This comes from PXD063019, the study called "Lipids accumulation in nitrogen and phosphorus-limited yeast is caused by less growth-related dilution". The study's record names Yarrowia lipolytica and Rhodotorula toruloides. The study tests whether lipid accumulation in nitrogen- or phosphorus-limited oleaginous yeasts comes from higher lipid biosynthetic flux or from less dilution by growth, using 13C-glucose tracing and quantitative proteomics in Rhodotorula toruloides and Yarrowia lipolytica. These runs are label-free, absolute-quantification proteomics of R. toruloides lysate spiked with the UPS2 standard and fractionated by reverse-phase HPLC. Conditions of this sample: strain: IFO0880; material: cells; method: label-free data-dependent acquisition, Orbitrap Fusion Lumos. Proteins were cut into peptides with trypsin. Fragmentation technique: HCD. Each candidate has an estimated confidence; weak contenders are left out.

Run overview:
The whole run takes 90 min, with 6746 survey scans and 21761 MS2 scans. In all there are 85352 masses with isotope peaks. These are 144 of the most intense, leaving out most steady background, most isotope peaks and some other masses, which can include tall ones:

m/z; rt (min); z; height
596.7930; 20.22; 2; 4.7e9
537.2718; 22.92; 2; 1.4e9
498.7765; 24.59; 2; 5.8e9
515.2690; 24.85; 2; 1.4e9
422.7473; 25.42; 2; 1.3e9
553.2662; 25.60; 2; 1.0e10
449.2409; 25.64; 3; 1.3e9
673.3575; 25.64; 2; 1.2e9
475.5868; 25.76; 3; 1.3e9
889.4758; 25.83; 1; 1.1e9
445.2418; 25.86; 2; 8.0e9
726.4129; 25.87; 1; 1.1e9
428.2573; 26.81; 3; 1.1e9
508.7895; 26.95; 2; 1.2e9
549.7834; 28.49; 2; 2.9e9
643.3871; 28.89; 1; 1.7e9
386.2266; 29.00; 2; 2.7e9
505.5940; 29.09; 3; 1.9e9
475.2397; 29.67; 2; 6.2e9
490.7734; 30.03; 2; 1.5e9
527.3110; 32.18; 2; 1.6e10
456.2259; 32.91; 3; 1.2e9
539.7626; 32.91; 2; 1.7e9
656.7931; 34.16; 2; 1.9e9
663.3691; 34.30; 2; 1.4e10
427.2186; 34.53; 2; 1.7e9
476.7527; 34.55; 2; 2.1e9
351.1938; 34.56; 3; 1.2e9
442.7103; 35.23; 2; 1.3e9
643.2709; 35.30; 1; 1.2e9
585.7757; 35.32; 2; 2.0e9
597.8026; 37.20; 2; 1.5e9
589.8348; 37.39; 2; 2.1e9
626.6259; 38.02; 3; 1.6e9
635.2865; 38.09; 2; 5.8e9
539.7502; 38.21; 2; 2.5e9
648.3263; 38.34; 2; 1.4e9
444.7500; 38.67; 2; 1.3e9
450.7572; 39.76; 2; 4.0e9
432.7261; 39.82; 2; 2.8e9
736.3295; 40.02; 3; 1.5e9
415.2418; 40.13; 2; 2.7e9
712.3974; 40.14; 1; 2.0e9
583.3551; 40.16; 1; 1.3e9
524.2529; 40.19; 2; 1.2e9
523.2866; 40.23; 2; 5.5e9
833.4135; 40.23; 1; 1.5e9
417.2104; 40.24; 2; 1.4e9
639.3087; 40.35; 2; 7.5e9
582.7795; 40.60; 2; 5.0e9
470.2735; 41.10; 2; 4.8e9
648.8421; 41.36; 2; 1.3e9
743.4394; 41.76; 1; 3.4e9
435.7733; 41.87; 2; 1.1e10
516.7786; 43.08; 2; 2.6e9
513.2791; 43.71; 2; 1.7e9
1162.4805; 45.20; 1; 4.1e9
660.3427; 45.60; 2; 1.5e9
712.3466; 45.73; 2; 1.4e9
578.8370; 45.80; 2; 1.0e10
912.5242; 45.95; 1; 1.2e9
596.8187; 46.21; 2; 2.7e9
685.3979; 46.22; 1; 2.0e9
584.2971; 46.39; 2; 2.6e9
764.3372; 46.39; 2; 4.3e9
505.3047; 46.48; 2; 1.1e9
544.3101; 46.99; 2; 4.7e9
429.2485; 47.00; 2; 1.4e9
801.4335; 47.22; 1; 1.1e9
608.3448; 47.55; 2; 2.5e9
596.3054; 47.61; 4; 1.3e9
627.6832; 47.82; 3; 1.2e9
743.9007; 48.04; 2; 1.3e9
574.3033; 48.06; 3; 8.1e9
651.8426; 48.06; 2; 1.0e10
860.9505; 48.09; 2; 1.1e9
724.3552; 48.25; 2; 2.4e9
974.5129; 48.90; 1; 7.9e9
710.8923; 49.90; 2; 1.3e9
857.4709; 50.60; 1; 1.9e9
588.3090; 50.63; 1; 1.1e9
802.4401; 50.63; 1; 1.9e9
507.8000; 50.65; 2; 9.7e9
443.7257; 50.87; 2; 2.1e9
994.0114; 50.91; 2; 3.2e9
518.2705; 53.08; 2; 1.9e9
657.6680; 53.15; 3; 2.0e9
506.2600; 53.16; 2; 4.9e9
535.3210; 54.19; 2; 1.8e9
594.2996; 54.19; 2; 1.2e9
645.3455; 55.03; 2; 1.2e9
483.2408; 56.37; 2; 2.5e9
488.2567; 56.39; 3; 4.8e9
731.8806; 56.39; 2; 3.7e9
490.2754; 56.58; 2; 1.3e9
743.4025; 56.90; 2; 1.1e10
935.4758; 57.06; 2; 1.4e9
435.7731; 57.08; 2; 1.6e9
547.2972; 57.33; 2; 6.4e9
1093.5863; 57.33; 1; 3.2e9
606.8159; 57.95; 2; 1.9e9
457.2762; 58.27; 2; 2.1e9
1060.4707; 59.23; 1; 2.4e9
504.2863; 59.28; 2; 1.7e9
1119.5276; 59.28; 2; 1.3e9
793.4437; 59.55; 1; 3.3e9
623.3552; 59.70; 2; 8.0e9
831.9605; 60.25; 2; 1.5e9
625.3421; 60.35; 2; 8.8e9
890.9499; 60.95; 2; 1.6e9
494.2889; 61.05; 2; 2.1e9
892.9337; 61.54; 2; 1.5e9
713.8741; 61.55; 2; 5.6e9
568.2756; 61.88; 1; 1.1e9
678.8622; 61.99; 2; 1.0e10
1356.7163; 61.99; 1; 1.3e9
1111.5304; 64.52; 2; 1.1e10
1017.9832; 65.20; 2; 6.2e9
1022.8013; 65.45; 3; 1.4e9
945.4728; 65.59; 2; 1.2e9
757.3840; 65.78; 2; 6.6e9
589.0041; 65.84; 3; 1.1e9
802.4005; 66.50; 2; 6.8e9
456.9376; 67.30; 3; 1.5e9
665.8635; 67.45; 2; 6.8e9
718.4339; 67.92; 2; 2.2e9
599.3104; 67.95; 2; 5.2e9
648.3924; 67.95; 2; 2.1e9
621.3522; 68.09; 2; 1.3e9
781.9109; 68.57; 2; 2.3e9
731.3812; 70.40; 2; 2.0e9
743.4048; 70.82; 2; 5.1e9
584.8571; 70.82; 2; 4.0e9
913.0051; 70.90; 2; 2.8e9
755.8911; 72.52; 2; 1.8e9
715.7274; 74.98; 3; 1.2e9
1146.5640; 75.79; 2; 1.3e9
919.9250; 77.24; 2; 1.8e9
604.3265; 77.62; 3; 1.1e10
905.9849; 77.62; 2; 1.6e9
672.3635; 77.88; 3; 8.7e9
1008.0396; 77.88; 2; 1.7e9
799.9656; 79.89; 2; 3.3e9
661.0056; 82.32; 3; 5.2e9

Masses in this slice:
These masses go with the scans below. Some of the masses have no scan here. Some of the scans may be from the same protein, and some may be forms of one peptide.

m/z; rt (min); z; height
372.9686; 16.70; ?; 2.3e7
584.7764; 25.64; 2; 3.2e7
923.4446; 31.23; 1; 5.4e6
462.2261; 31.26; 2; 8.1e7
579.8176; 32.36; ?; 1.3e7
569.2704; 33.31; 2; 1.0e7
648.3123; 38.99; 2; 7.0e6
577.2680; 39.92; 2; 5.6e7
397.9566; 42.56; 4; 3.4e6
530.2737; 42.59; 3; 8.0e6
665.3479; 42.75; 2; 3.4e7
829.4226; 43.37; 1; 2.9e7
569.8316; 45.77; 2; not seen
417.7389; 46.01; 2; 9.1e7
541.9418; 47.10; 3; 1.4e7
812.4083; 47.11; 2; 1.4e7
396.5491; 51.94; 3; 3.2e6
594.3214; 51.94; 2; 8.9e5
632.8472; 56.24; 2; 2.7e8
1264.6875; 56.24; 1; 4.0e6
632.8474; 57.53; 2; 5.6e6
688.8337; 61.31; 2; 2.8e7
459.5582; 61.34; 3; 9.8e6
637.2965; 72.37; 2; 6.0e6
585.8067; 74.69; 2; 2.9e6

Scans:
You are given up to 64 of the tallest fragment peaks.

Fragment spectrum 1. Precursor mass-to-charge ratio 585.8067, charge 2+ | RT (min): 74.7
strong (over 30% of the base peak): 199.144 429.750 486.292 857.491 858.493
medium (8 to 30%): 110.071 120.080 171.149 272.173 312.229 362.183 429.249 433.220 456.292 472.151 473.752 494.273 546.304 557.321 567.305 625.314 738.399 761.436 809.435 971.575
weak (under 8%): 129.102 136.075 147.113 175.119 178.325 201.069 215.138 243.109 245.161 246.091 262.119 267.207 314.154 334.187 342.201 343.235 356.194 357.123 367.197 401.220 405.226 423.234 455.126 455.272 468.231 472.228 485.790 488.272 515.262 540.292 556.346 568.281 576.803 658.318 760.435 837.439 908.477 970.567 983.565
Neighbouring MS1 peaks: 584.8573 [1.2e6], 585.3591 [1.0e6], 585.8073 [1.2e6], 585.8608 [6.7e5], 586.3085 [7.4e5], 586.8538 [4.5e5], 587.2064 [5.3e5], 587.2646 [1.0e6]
Fragment annotation: 175.119 = y1, 423.234 = y3, 494.273 = y4, 625.314 = y5, 738.399 = y6, 809.435 = y7, 405.226 = y7++, 473.752 = y8++, 362.183 = b3, 433.220 = b4, 546.304 = b5, 334.187 = a3, 576.803 = prec-H2O++, 110.071 = imm. H, 120.080 = imm. F
Suggested sequence: [Gln->pyro-Glu]-QLHALMAFTR (high)
Protein: DM2 domain-containing protein (AAT19DRAFT_12734, A0A2T0ACH5)

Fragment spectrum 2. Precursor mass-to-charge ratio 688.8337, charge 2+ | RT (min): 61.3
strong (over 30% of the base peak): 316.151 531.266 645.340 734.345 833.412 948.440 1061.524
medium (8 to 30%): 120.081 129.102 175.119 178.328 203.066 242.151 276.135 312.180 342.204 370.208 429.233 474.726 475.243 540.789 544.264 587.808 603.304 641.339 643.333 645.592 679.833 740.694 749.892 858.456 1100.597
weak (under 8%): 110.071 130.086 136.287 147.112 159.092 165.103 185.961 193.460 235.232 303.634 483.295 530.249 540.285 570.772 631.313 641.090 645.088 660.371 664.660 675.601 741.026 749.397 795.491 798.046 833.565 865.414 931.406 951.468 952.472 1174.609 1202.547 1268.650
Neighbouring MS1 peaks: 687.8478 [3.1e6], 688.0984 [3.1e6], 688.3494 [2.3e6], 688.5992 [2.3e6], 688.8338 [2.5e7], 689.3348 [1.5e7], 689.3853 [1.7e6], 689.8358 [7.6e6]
Fragment annotation: 175.119 = y1, 312.180 = y2, 475.243 = y3, 603.304 = y4, 734.345 = y5, 833.412 = y6, 948.440 = y7, 474.726 = y7++, 1061.524 = y8, 531.266 = y8++, 1174.609 = y9, 587.808 = y9++, 203.066 = b2, 316.151 = b3, 429.233 = b4, 544.264 = b5, 643.333 = b6, 1202.547 = b10, 931.406 = y7-NH3, 679.833 = prec-H2O++, 342.204 = int DIL, 110.071 = imm. H
Suggested sequence: SDILDVMQYHR (high)
Protein: DNA replication licensing factor MCM7 (FGENESH: predicted gene_7.214, A0A0K3CGA6)

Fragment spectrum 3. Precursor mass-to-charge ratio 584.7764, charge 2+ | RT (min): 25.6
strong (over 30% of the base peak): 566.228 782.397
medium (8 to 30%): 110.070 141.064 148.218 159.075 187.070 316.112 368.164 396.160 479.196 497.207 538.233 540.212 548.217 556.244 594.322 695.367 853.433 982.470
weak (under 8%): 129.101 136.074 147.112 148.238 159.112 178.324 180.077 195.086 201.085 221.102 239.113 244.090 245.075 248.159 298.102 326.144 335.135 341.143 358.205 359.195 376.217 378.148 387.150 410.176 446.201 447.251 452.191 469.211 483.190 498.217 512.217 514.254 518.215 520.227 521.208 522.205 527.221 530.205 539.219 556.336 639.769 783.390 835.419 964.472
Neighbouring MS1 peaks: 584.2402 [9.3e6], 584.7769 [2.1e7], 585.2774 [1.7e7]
Fragment annotation: 147.112 = y1, 248.159 = y2, 376.217 = y3, 447.251 = y4, 594.322 = y5, 695.367 = y6, 782.397 = y7, 853.433 = y8, 982.470 = y9, 187.070 = b2, 316.112 = b3, 387.150 = b4, 129.101 = y1-H2O, 358.205 = y3-H2O, 359.195 = y3-NH3, 835.419 = y8-H2O, 964.472 = y9-H2O, 298.102 = b3-H2O, 159.075 = a2
Suggested sequence: ADEASTFAQTK (high)
Protein: BY PROTMAP: gi|472587970|gb|EMS25466.1| a-pheromone processing metallopeptidase ste23 [Rhodosporidium toruloides NP11] gi|647401526|emb|CDR47827.1| RHTO0S15e02498g1_1 [Rhodosporidium toruloides] (FGENESH: predicted gene_7.431, A0A0K3CI54)

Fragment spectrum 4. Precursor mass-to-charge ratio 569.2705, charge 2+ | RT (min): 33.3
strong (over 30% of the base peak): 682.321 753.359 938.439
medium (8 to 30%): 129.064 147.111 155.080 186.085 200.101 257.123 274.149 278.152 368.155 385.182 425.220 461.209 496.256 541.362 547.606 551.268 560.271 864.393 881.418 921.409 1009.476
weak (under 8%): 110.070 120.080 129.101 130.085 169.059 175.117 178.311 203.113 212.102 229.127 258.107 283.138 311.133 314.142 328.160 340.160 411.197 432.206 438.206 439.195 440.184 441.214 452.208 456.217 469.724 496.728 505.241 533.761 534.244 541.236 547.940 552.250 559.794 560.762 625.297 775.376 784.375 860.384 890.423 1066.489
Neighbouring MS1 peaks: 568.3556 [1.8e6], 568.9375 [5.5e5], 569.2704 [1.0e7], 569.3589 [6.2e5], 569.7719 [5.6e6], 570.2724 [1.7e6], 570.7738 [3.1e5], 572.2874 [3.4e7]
Fragment annotation: 147.111 = y1, 278.152 = y2, 425.220 = y3, 496.256 = y4, 625.297 = y5, 682.321 = y6, 753.359 = y7, 881.418 = y8, 441.214 = y8++, 938.439 = y9, 469.724 = y9++, 1009.476 = y10, 505.241 = y10++, 1066.489 = y11, 533.761 = y11++, 129.064 = b2, 200.101 = b3, 257.123 = b4, 385.182 = b5, 456.217 = b6, 860.384 = b10, 129.101 = y1-H2O, 130.085 = y1-NH3, 864.393 = y8-NH3, 432.206 = y8-H2O++, 921.409 = y9-NH3, 461.209 = y9-NH3++, 496.728 = y10-NH3++, 368.155 = b5-NH3, 438.206 = b6-H2O, 439.195 = b6-NH3, 229.127 = a4, 560.271 = prec-H2O++, 560.762 = prec-NH3++, 186.085 = int GQ, 258.107 = int AGE, 314.142 = int GAGQ, 328.160 = int AGQA, 120.080 = imm. F
Suggested sequence: AGAGQAGEAFMK (high)
Protein: FGENESH: predicted gene_10.303 protein (FGENESH: predicted gene_10.303, A0A0K3CMA5)

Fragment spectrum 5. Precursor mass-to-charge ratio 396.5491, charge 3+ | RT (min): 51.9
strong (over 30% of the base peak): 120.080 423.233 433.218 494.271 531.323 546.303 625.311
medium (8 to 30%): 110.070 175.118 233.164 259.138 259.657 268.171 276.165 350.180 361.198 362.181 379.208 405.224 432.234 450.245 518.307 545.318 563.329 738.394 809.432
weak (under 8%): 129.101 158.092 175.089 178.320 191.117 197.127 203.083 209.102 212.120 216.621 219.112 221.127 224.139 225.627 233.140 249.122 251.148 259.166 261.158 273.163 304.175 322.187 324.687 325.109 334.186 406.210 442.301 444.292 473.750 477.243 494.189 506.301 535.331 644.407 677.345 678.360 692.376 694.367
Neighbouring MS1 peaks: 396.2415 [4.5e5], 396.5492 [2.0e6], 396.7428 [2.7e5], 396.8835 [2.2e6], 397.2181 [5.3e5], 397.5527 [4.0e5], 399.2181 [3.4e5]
Relative to scan 1, this peptide measures about 17.03 Da heavier. The peaks in common include scan 1's y1, y3, y4, y5, y6, y7 and y8++. Moved by the same mass: scan 1's b3 to 379.208, b4 to 450.245, b5 to 563.329.
Fragment annotation: 175.118 = y1, 276.165 = y2, 423.233 = y3, 212.120 = y3++, 494.271 = y4, 625.311 = y5, 738.394 = y6, 809.432 = y7, 473.750 = y8++, 379.208 = b3, 450.245 = b4, 225.627 = b4++, 563.329 = b5, 694.367 = b6, 158.092 = y1-NH3, 259.138 = y2-NH3, 405.224 = y3-H2O, 406.210 = y3-NH3, 477.243 = y4-NH3, 224.139 = b2-H2O, 361.198 = b3-H2O, 362.181 = b3-NH3, 432.234 = b4-H2O, 433.218 = b4-NH3, 216.621 = b4-H2O++, 545.318 = b5-H2O, 546.303 = b5-NH3, 273.163 = b5-H2O++, 677.345 = b6-NH3, 535.331 = a5, 175.089 = int MA-CO, 191.117 = int AF-CO, 203.083 = int MA, 209.102 = int HA, 219.112 = int AF, 221.127 = int FT-CO, 249.122 = int FT, 251.148 = int LH, 322.187 = int LHA, 110.070 = imm. H, 120.080 = imm. F
Suggested sequence: QLHALMAFTR (high)
Protein: DM2 domain-containing protein (AAT19DRAFT_12734, A0A2T0ACH5)

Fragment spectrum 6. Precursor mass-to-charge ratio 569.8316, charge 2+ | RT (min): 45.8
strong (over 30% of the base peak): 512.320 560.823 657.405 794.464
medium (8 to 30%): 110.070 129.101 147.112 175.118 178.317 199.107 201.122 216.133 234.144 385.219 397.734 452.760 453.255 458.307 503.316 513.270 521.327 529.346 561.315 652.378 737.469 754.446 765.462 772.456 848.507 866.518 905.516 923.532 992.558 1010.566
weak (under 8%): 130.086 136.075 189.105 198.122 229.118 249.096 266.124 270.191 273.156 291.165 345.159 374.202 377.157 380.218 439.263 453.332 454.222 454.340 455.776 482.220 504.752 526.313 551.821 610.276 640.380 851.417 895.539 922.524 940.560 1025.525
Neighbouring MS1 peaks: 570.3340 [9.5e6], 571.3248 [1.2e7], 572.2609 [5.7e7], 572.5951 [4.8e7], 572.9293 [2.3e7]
Fragment annotation: no assignments
Suggested sequence: none found

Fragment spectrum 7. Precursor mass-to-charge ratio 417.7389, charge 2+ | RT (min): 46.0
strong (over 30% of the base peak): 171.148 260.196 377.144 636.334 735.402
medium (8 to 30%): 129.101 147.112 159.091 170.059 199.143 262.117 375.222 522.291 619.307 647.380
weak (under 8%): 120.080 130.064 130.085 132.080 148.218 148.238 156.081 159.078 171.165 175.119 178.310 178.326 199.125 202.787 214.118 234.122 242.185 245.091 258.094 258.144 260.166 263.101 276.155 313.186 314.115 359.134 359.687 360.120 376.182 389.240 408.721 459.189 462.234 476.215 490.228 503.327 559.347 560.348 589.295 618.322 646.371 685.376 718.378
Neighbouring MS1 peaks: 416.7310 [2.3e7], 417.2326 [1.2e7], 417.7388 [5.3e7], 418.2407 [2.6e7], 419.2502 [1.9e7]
Fragment annotation: 147.112 = y1, 260.196 = y2, 375.222 = y3, 522.291 = y4, 636.334 = y5, 735.402 = y6, 199.143 = b2, 313.186 = b3, 129.101 = y1-H2O, 130.085 = y1-NH3, 242.185 = y2-H2O, 618.322 = y5-H2O, 619.307 = y5-NH3, 718.378 = y6-NH3, 359.687 = y6-NH3++, 171.148 = a2, 214.118 = int VN, 234.122 = int NF-CO, 262.117 = int NF, 263.101 = int FD, 377.144 = int NFD, 476.215 = int VNFD, 490.228 = int NFDI, 120.080 = imm. F
Suggested sequence: VVNFDIK (high)
Protein: DM2 domain-containing protein (AAT19DRAFT_12734, A0A2T0ACH5)

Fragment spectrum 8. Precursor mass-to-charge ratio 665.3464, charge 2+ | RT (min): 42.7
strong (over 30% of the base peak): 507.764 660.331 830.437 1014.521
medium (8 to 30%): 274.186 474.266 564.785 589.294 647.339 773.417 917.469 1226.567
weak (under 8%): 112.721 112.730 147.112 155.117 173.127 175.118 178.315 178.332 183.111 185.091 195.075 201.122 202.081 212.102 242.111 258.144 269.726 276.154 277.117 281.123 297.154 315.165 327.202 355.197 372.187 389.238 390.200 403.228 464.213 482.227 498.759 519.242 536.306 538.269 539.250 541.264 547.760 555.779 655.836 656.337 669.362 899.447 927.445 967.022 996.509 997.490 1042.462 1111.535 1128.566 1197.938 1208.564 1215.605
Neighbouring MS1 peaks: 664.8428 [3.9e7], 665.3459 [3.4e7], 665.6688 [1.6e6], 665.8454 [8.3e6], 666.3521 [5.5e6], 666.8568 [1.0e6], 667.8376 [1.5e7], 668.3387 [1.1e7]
Fragment annotation: 175.118 = y1, 274.186 = y2, 403.228 = y3, 474.266 = y4, 589.294 = y5, 660.331 = y6, 773.417 = y7, 830.437 = y8, 917.469 = y9, 1014.521 = y10, 507.764 = y10++, 1128.566 = y11, 564.785 = y11++, 1215.605 = y12, 201.122 = b2, 315.165 = b3, 669.362 = b7, 899.447 = y9-H2O, 996.509 = y10-H2O, 997.490 = y10-NH3, 498.759 = y10-H2O++, 1111.535 = y11-NH3, 555.779 = y11-H2O++, 183.111 = b2-H2O, 297.154 = b3-H2O, 482.227 = b5-NH3, 538.269 = b6-H2O, 539.250 = b6-NH3, 173.127 = a2, 655.836 = prec-H2O++, 656.337 = prec-NH3++, 185.091 = int PS, 202.081 = int SN, 212.102 = int NP, 242.111 = int PSG, 258.144 = int SGL, 355.197 = int PSGL, 541.264 = int PSGLAD
Suggested sequence: LSNPSGLADAEVR at M+1 (high)
Protein: BY PROTMAP: gi|472587970|gb|EMS25466.1| a-pheromone processing metallopeptidase ste23 [Rhodosporidium toruloides NP11] gi|647401526|emb|CDR47827.1| RHTO0S15e02498g1_1 [Rhodosporidium toruloides] (FGENESH: predicted gene_7.431, A0A0K3CI54)

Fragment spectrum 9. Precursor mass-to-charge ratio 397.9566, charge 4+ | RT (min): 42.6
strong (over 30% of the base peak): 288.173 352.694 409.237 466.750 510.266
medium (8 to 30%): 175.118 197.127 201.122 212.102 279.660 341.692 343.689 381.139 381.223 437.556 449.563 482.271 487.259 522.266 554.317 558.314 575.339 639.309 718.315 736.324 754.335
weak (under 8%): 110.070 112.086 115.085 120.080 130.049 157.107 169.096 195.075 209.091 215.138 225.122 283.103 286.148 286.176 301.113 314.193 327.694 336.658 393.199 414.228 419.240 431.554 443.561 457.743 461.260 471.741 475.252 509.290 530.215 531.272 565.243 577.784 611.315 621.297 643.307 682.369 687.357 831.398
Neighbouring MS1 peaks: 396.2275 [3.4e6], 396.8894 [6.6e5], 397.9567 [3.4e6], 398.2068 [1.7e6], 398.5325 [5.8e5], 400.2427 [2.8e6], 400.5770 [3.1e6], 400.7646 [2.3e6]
Fragment annotation: 175.118 = y1, 575.339 = y4, 288.173 = y4++, 352.694 = y5++, 409.237 = y6++, 466.750 = y7++, 531.272 = y8++, 449.563 = y10+++, 487.259 = y11+++, 157.107 = y1-H2O, 314.193 = y2-NH3, 461.260 = y3-NH3, 558.314 = y4-NH3, 279.660 = y4-NH3++, 687.357 = y5-NH3, 343.689 = y5-H2O++, 457.743 = y7-H2O++, 522.266 = y8-H2O++, 225.122 = b2-H2O, 381.223 = b3-H2O, 510.266 = b4-H2O, 639.309 = b5-H2O, 754.335 = b6-H2O, 215.138 = a2, 286.148 = int RE, 530.215 = int REED, 112.086 = imm. R-NH3, 120.080 = imm. F
Suggested sequence: ELREEDIEPFRR (high)
Protein: BY PROTMAP: gi|472587970|gb|EMS25466.1| a-pheromone processing metallopeptidase ste23 [Rhodosporidium toruloides NP11] gi|647401526|emb|CDR47827.1| RHTO0S15e02498g1_1 [Rhodosporidium toruloides] (FGENESH: predicted gene_7.431, A0A0K3CI54)

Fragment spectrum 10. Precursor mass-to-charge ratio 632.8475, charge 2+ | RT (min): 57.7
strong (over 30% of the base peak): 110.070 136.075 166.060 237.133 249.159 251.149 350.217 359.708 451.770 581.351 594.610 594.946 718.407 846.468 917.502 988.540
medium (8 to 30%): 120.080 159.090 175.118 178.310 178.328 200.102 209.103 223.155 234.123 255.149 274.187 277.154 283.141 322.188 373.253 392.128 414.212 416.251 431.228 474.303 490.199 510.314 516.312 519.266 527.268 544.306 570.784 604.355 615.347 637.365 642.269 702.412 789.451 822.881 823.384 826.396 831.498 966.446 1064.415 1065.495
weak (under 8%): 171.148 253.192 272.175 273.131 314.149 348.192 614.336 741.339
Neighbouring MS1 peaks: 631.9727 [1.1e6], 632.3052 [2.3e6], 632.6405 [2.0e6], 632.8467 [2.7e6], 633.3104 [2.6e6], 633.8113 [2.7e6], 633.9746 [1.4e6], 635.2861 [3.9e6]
Fragment annotation: 175.118 = y1, 274.187 = y2, 373.253 = y3, 474.303 = y4, 702.412 = y6, 789.451 = y7, 846.468 = y8, 917.502 = y9, 988.540 = y10, 277.154 = b2, 348.192 = b3, 249.159 = a2, 200.102 = int AAG, 136.075 = imm. Y
Suggested sequence: YLAAGSLDTVVR (high)
Protein: WD40-repeat-containing domain protein (AAT19DRAFT_11894, A0A2S9ZVW7)

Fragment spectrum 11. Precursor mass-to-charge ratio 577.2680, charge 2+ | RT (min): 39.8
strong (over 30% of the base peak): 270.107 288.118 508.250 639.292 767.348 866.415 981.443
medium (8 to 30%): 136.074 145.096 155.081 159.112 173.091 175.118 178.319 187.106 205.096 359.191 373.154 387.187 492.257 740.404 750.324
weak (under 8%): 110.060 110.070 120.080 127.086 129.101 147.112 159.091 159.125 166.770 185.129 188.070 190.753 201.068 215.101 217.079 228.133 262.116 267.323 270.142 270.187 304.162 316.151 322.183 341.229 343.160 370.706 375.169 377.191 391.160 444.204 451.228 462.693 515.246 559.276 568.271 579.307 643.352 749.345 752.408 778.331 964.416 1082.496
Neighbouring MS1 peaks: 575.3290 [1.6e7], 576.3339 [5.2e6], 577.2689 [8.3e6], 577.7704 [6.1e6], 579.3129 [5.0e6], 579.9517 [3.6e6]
Fragment annotation: 175.118 = y1, 304.162 = y2, 451.228 = y3, 508.250 = y4, 639.292 = y5, 767.348 = y6, 866.415 = y7, 981.443 = y8, 1082.496 = y9, 173.091 = b2, 288.118 = b3, 387.187 = b4, 515.246 = b5, 749.345 = y6-H2O, 750.324 = y6-NH3, 375.169 = y6-H2O++, 964.416 = y8-NH3, 155.081 = b2-H2O, 270.107 = b3-H2O, 145.096 = a2, 359.191 = a4, 187.106 = int DV-CO, 205.096 = int GF, 215.101 = int DV, 217.079 = int TD, 228.133 = int VQ, 316.151 = int TDV, 343.160 = int DVQ, 120.080 = imm. F
Suggested sequence: ATDVQMGFER (high)
Protein: ATP-dependent RNA helicase (FGENESH: predicted gene_5.589, A0A0K3CE24)

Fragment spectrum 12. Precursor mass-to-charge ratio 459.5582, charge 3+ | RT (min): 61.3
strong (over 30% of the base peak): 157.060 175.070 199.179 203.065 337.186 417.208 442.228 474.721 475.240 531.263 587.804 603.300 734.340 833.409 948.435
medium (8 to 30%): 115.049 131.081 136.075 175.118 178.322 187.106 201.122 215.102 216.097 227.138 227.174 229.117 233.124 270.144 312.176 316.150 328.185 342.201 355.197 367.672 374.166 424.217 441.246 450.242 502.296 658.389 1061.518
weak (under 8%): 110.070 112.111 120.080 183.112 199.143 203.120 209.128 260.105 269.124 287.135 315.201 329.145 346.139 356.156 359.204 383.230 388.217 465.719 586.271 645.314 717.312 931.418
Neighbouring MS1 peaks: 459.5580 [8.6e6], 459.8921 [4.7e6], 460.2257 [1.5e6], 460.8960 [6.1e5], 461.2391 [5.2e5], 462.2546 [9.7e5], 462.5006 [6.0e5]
Same neutral mass as scan 2, in a different charge state and at about the same time. The peaks in common include that scan's y4, y5, y6, y7, y7++, y8, y8++ and y9++.
Fragment annotation: 175.118 = y1, 312.176 = y2, 475.240 = y3, 603.300 = y4, 734.340 = y5, 367.672 = y5++, 833.409 = y6, 417.208 = y6++, 948.435 = y7, 474.721 = y7++, 1061.518 = y8, 531.263 = y8++, 587.804 = y9++, 645.314 = y10++, 203.065 = b2, 316.150 = b3, 586.271 = y4-NH3, 717.312 = y5-NH3, 465.719 = y7-H2O++, 175.070 = a2, 187.106 = int DV-CO, 199.179 = int IL-CO, 201.122 = int DI-CO, 215.102 = int DV, 227.174 = int IL, 229.117 = int DI, 260.105 = int MQ, 328.185 = int LDV, 342.201 = int DIL, 346.139 = int DVM, 110.070 = imm. H, 136.075 = imm. Y
Suggested sequence: SDILDVMQYHR (high)
Protein: DNA replication licensing factor MCM7 (FGENESH: predicted gene_7.214, A0A0K3CGA6)

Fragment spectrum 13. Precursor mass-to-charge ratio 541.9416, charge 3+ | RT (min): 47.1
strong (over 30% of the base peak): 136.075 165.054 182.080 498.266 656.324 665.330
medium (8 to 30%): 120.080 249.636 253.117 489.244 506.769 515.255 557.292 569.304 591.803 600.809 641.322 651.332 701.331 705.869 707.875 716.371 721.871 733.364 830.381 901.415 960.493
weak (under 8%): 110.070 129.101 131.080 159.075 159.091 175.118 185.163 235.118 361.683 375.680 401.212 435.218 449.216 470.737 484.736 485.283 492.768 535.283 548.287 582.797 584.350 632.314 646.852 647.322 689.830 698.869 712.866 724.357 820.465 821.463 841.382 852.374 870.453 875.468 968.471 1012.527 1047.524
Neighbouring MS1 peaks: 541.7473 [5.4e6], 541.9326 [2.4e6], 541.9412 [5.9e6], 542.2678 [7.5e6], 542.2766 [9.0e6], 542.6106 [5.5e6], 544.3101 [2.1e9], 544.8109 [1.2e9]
Fragment annotation: 182.080 = y1, 485.283 = b4, 584.350 = b5, 875.468 = b8, 1012.527 = b9, 506.769 = b9++, 557.292 = b10++, 600.809 = b11++, 665.330 = b12++, 721.871 = b13++, 401.212 = b7-NH3++, 548.287 = b10-H2O++, 591.803 = b11-H2O++, 656.324 = b12-H2O++, 712.866 = b13-H2O++, 110.070 = imm. H, 120.080 = imm. F, 136.075 = imm. Y
Suggested sequence: RISQVFSGHTSEIY (high)
Protein: WD40-repeat-containing domain protein (AAT19DRAFT_11894, A0A2S9ZVW7)

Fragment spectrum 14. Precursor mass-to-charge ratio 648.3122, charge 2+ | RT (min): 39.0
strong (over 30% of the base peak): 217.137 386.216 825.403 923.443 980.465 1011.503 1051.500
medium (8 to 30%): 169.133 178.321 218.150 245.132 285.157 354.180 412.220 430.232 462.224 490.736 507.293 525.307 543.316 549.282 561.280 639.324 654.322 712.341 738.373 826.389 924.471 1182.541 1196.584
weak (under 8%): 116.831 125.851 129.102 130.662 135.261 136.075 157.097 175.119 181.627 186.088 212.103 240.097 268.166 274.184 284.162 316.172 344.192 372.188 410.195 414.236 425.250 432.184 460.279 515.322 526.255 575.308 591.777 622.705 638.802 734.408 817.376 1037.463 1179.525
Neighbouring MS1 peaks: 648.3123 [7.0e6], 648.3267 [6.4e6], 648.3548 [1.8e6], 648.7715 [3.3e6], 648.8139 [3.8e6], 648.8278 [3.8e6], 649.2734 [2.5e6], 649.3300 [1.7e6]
Fragment annotation: 175.119 = y1, 386.216 = y3, 549.282 = y4, 712.341 = y5, 826.389 = y6, 923.443 = y7, 462.224 = y7++, 980.465 = y8, 490.736 = y8++, 1051.500 = y9, 526.255 = y9++, 1182.541 = y10, 591.777 = y10++, 245.132 = b2, 316.172 = b3, 217.137 = a2, 212.103 = int PN, 136.075 = imm. Y
Suggested sequence: IMAGPNYYPNR (high)
Protein: catalase (FGENESH: predicted gene_10.46, A0A0K3CK84)
Further peaks fit a co-eluting peptide: VGQSVSYDEIAK (2+, m/z 648.33): 157.097 = b2, 218.150 = y2, 285.157 = b3, 372.188 = b4, 460.279 = y4, 575.308 = y5, 738.373 = y6, 825.403 = y7, 924.471 = y8, 1011.503 = y9, 1196.584 = y11

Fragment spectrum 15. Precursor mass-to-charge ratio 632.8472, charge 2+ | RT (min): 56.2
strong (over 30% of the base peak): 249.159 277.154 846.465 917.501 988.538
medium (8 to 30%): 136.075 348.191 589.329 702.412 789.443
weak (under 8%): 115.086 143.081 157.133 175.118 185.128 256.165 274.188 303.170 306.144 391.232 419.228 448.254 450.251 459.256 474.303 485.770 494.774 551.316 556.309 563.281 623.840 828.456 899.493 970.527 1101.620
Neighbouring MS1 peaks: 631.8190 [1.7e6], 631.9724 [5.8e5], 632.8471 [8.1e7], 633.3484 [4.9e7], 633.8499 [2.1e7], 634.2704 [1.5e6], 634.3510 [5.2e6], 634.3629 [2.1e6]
The same precursor as scan 10, but 2 min earlier. Shared peaks include scan 10's y1, y2, y4, y6, y7, y8, y9 and y10.
Fragment annotation: 175.118 = y1, 274.188 = y2, 474.303 = y4, 589.329 = y5, 702.412 = y6, 789.443 = y7, 846.465 = y8, 917.501 = y9, 459.256 = y9++, 988.538 = y10, 494.774 = y10++, 1101.620 = y11, 551.316 = y11++, 277.154 = b2, 348.191 = b3, 419.228 = b4, 563.281 = b6, 828.456 = y8-H2O, 899.493 = y9-H2O, 450.251 = y9-H2O++, 970.527 = y10-H2O, 485.770 = y10-H2O++, 249.159 = a2, 391.232 = a4, 623.840 = prec-H2O++, 115.086 = int AA-CO, 143.081 = int AA, 157.133 = int LA-CO, 185.128 = int LA, 256.165 = int LAA, 136.075 = imm. Y
Suggested sequence: YLAAGSLDTVVR (high)
Protein: WD40-repeat-containing domain protein (AAT19DRAFT_11894, A0A2S9ZVW7)

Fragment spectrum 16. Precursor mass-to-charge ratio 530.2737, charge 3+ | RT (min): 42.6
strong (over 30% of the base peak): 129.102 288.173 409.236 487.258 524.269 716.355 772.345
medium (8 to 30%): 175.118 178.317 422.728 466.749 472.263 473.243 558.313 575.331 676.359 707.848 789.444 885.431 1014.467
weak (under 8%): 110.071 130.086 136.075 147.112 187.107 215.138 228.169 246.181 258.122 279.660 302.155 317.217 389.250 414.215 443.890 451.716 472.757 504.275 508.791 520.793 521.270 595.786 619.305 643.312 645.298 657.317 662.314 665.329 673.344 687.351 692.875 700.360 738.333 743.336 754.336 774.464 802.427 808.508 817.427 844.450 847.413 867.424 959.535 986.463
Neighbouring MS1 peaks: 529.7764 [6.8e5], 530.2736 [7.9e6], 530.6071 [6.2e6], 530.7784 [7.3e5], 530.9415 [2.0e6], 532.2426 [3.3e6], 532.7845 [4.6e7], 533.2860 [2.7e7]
The same neutral mass as scan 9, in a different charge state and at about the same time. The peaks in common include scan 9's y1, y4++, y6++, y7++ and y11+++.
Fragment annotation: 175.118 = y1, 288.173 = y4++, 409.236 = y6++, 466.749 = y7++, 595.786 = y9++, 487.258 = y11+++, 657.317 = b5, 772.345 = b6, 885.431 = b7, 1014.467 = b8, 707.848 = b11++, 558.313 = y4-NH3, 279.660 = y4-NH3++, 687.351 = y5-NH3, 665.329 = y10-NH3++, 754.336 = b6-H2O, 867.424 = b7-H2O, 215.138 = a2, 524.269 = prec-H2O+++
Suggested sequence: ELREEDIEPFRR (high)
Protein: BY PROTMAP: gi|472587970|gb|EMS25466.1| a-pheromone processing metallopeptidase ste23 [Rhodosporidium toruloides NP11] gi|647401526|emb|CDR47827.1| RHTO0S15e02498g1_1 [Rhodosporidium toruloides] (FGENESH: predicted gene_7.431, A0A0K3CI54)

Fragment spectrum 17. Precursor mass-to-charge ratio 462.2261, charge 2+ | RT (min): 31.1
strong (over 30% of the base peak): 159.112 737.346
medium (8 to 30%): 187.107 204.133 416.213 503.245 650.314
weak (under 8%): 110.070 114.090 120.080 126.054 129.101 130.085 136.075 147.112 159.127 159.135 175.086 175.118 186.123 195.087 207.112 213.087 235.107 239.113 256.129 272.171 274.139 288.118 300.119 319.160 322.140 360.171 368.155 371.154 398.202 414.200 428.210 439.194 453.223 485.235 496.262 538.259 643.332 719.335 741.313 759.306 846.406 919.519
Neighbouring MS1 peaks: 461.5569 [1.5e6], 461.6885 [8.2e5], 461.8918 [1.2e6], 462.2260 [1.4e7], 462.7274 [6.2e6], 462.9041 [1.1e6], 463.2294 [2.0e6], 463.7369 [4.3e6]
Fragment annotation: 147.112 = y1, 204.133 = y2, 319.160 = y3, 416.213 = y4, 503.245 = y5, 650.314 = y6, 737.346 = y7, 187.107 = b2, 274.139 = b3, 129.101 = y1-H2O, 130.085 = y1-NH3, 186.123 = y2-H2O, 398.202 = y4-H2O, 485.235 = y5-H2O, 719.335 = y7-H2O, 360.171 = y7-H2O++, 256.129 = b3-H2O, 159.112 = a2, 453.223 = prec-H2O++, 207.112 = int SF-CO, 213.087 = int PD, 235.107 = int SF, 300.119 = int SPD, 322.140 = int SFS, 120.080 = imm. F
Suggested sequence: SVSFSPDGK (high)
Protein: WD40-repeat-containing domain protein (AAT19DRAFT_11894, A0A2S9ZVW7)

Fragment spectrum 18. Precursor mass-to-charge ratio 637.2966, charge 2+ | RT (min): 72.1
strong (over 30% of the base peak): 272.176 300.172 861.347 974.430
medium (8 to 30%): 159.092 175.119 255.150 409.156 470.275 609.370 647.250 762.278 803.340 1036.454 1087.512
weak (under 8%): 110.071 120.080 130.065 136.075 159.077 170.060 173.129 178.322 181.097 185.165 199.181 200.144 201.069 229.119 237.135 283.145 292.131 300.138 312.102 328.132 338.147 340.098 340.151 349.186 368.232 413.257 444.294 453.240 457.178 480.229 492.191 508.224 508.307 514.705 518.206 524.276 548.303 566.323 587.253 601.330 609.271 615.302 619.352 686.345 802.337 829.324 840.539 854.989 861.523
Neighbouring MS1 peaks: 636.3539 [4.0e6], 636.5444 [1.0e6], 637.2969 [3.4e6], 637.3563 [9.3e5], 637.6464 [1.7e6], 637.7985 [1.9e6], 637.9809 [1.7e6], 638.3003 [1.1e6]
Fragment annotation: 175.119 = y1, 518.206 = y3, 647.250 = y4, 762.278 = y5, 861.347 = y6, 974.430 = y7, 1087.512 = y8, 300.172 = b2, 413.257 = b3, 272.176 = a2, 159.092 = imm. W
Suggested sequence: WLIVDEC[Nethylmaleimide]DR (high)
Protein: ATP-dependent RNA helicase (FGENESH: predicted gene_5.589, A0A0K3CE24)

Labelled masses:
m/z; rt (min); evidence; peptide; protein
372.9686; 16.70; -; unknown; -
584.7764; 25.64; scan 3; ADEASTFAQTK; BY PROTMAP: gi|472587970|gb|EMS25466.1| a-pheromone processing metallopeptidase ste23 [Rhodosporidium toruloides NP11] gi|647401526|emb|CDR47827.1| RHTO0S15e02498g1_1 [Rhodosporidium toruloides] (A0A0K3CI54)
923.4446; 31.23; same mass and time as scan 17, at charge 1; SVSFSPDGK; WD40-repeat-containing domain protein (A0A2S9ZVW7)
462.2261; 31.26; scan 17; SVSFSPDGK; WD40-repeat-containing domain protein (A0A2S9ZVW7)
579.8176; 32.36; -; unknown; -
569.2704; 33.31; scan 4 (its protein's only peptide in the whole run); AGAGQAGEAFMK; FGENESH: predicted gene_10.303 protein (A0A0K3CMA5) (rests on one peptide)
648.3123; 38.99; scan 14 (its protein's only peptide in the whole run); IMAGPNYYPNR; catalase (A0A0K3CK84) (rests on one peptide)
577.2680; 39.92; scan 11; ATDVQMGFER; ATP-dependent RNA helicase (A0A0K3CE24)
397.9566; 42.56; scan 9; ELREEDIEPFRR; BY PROTMAP: gi|472587970|gb|EMS25466.1| a-pheromone processing metallopeptidase ste23 [Rhodosporidium toruloides NP11] gi|647401526|emb|CDR47827.1| RHTO0S15e02498g1_1 [Rhodosporidium toruloides] (A0A0K3CI54)
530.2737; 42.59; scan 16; ELREEDIEPFRR; BY PROTMAP: gi|472587970|gb|EMS25466.1| a-pheromone processing metallopeptidase ste23 [Rhodosporidium toruloides NP11] gi|647401526|emb|CDR47827.1| RHTO0S15e02498g1_1 [Rhodosporidium toruloides] (A0A0K3CI54)
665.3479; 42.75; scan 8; LSNPSGLADAEVR at M+1; BY PROTMAP: gi|472587970|gb|EMS25466.1| a-pheromone processing metallopeptidase ste23 [Rhodosporidium toruloides NP11] gi|647401526|emb|CDR47827.1| RHTO0S15e02498g1_1 [Rhodosporidium toruloides] (A0A0K3CI54)
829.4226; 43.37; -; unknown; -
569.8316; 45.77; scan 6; unknown; -
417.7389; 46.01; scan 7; VVNFDIK; DM2 domain-containing protein (A0A2T0ACH5)
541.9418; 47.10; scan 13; RISQVFSGHTSEIY; WD40-repeat-containing domain protein (A0A2S9ZVW7)
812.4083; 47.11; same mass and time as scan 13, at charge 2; RISQVFSGHTSEIY; WD40-repeat-containing domain protein (A0A2S9ZVW7)
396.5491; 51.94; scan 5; QLHALMAFTR; DM2 domain-containing protein (A0A2T0ACH5)
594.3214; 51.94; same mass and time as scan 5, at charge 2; QLHALMAFTR; DM2 domain-containing protein (A0A2T0ACH5)
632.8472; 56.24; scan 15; YLAAGSLDTVVR; WD40-repeat-containing domain protein (A0A2S9ZVW7)
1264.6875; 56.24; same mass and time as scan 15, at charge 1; YLAAGSLDTVVR; WD40-repeat-containing domain protein (A0A2S9ZVW7)
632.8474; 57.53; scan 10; YLAAGSLDTVVR; WD40-repeat-containing domain protein (A0A2S9ZVW7)
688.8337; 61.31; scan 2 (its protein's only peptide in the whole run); SDILDVMQYHR; DNA replication licensing factor MCM7 (A0A0K3CGA6) (rests on one peptide)
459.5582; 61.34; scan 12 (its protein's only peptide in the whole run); SDILDVMQYHR; DNA replication licensing factor MCM7 (A0A0K3CGA6) (rests on one peptide)
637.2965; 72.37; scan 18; WLIVDEC[Nethylmaleimide]DR; ATP-dependent RNA helicase (A0A0K3CE24)
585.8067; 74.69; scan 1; [Gln->pyro-Glu]-QLHALMAFTR; DM2 domain-containing protein (A0A2T0ACH5)

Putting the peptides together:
- Scans 1, 5 and 7: 2 peptides of DM2 domain-containing protein (AAT19DRAFT_12734, A0A2T0ACH5). These scans cover residues 431-437 and 505-514 of its 621 residues.
- Scans 3, 8, 9 and 16: 3 peptides of BY PROTMAP: gi|472587970|gb|EMS25466.1| a-pheromone processing metallopeptidase ste23 [Rhodosporidium toruloides NP11] gi|647401526|emb|CDR47827.1| RHTO0S15e02498g1_1 [Rhodosporidium toruloides] (FGENESH: predicted gene_7.431, A0A0K3CI54). These scans cover residues 677-689, 984-994 and 1036-1047 of its 1070 residues.
- Scans 10, 13, 15 and 17: 3 peptides of WD40-repeat-containing domain protein (AAT19DRAFT_11894, A0A2S9ZVW7). These scans cover residues 400-408, 428-441 and 503-514 of its 669 residues.
- Scans 11 and 18: 2 peptides of ATP-dependent RNA helicase (FGENESH: predicted gene_5.589, A0A0K3CE24). These scans cover residues 419-427 and 800-809 of its 942 residues.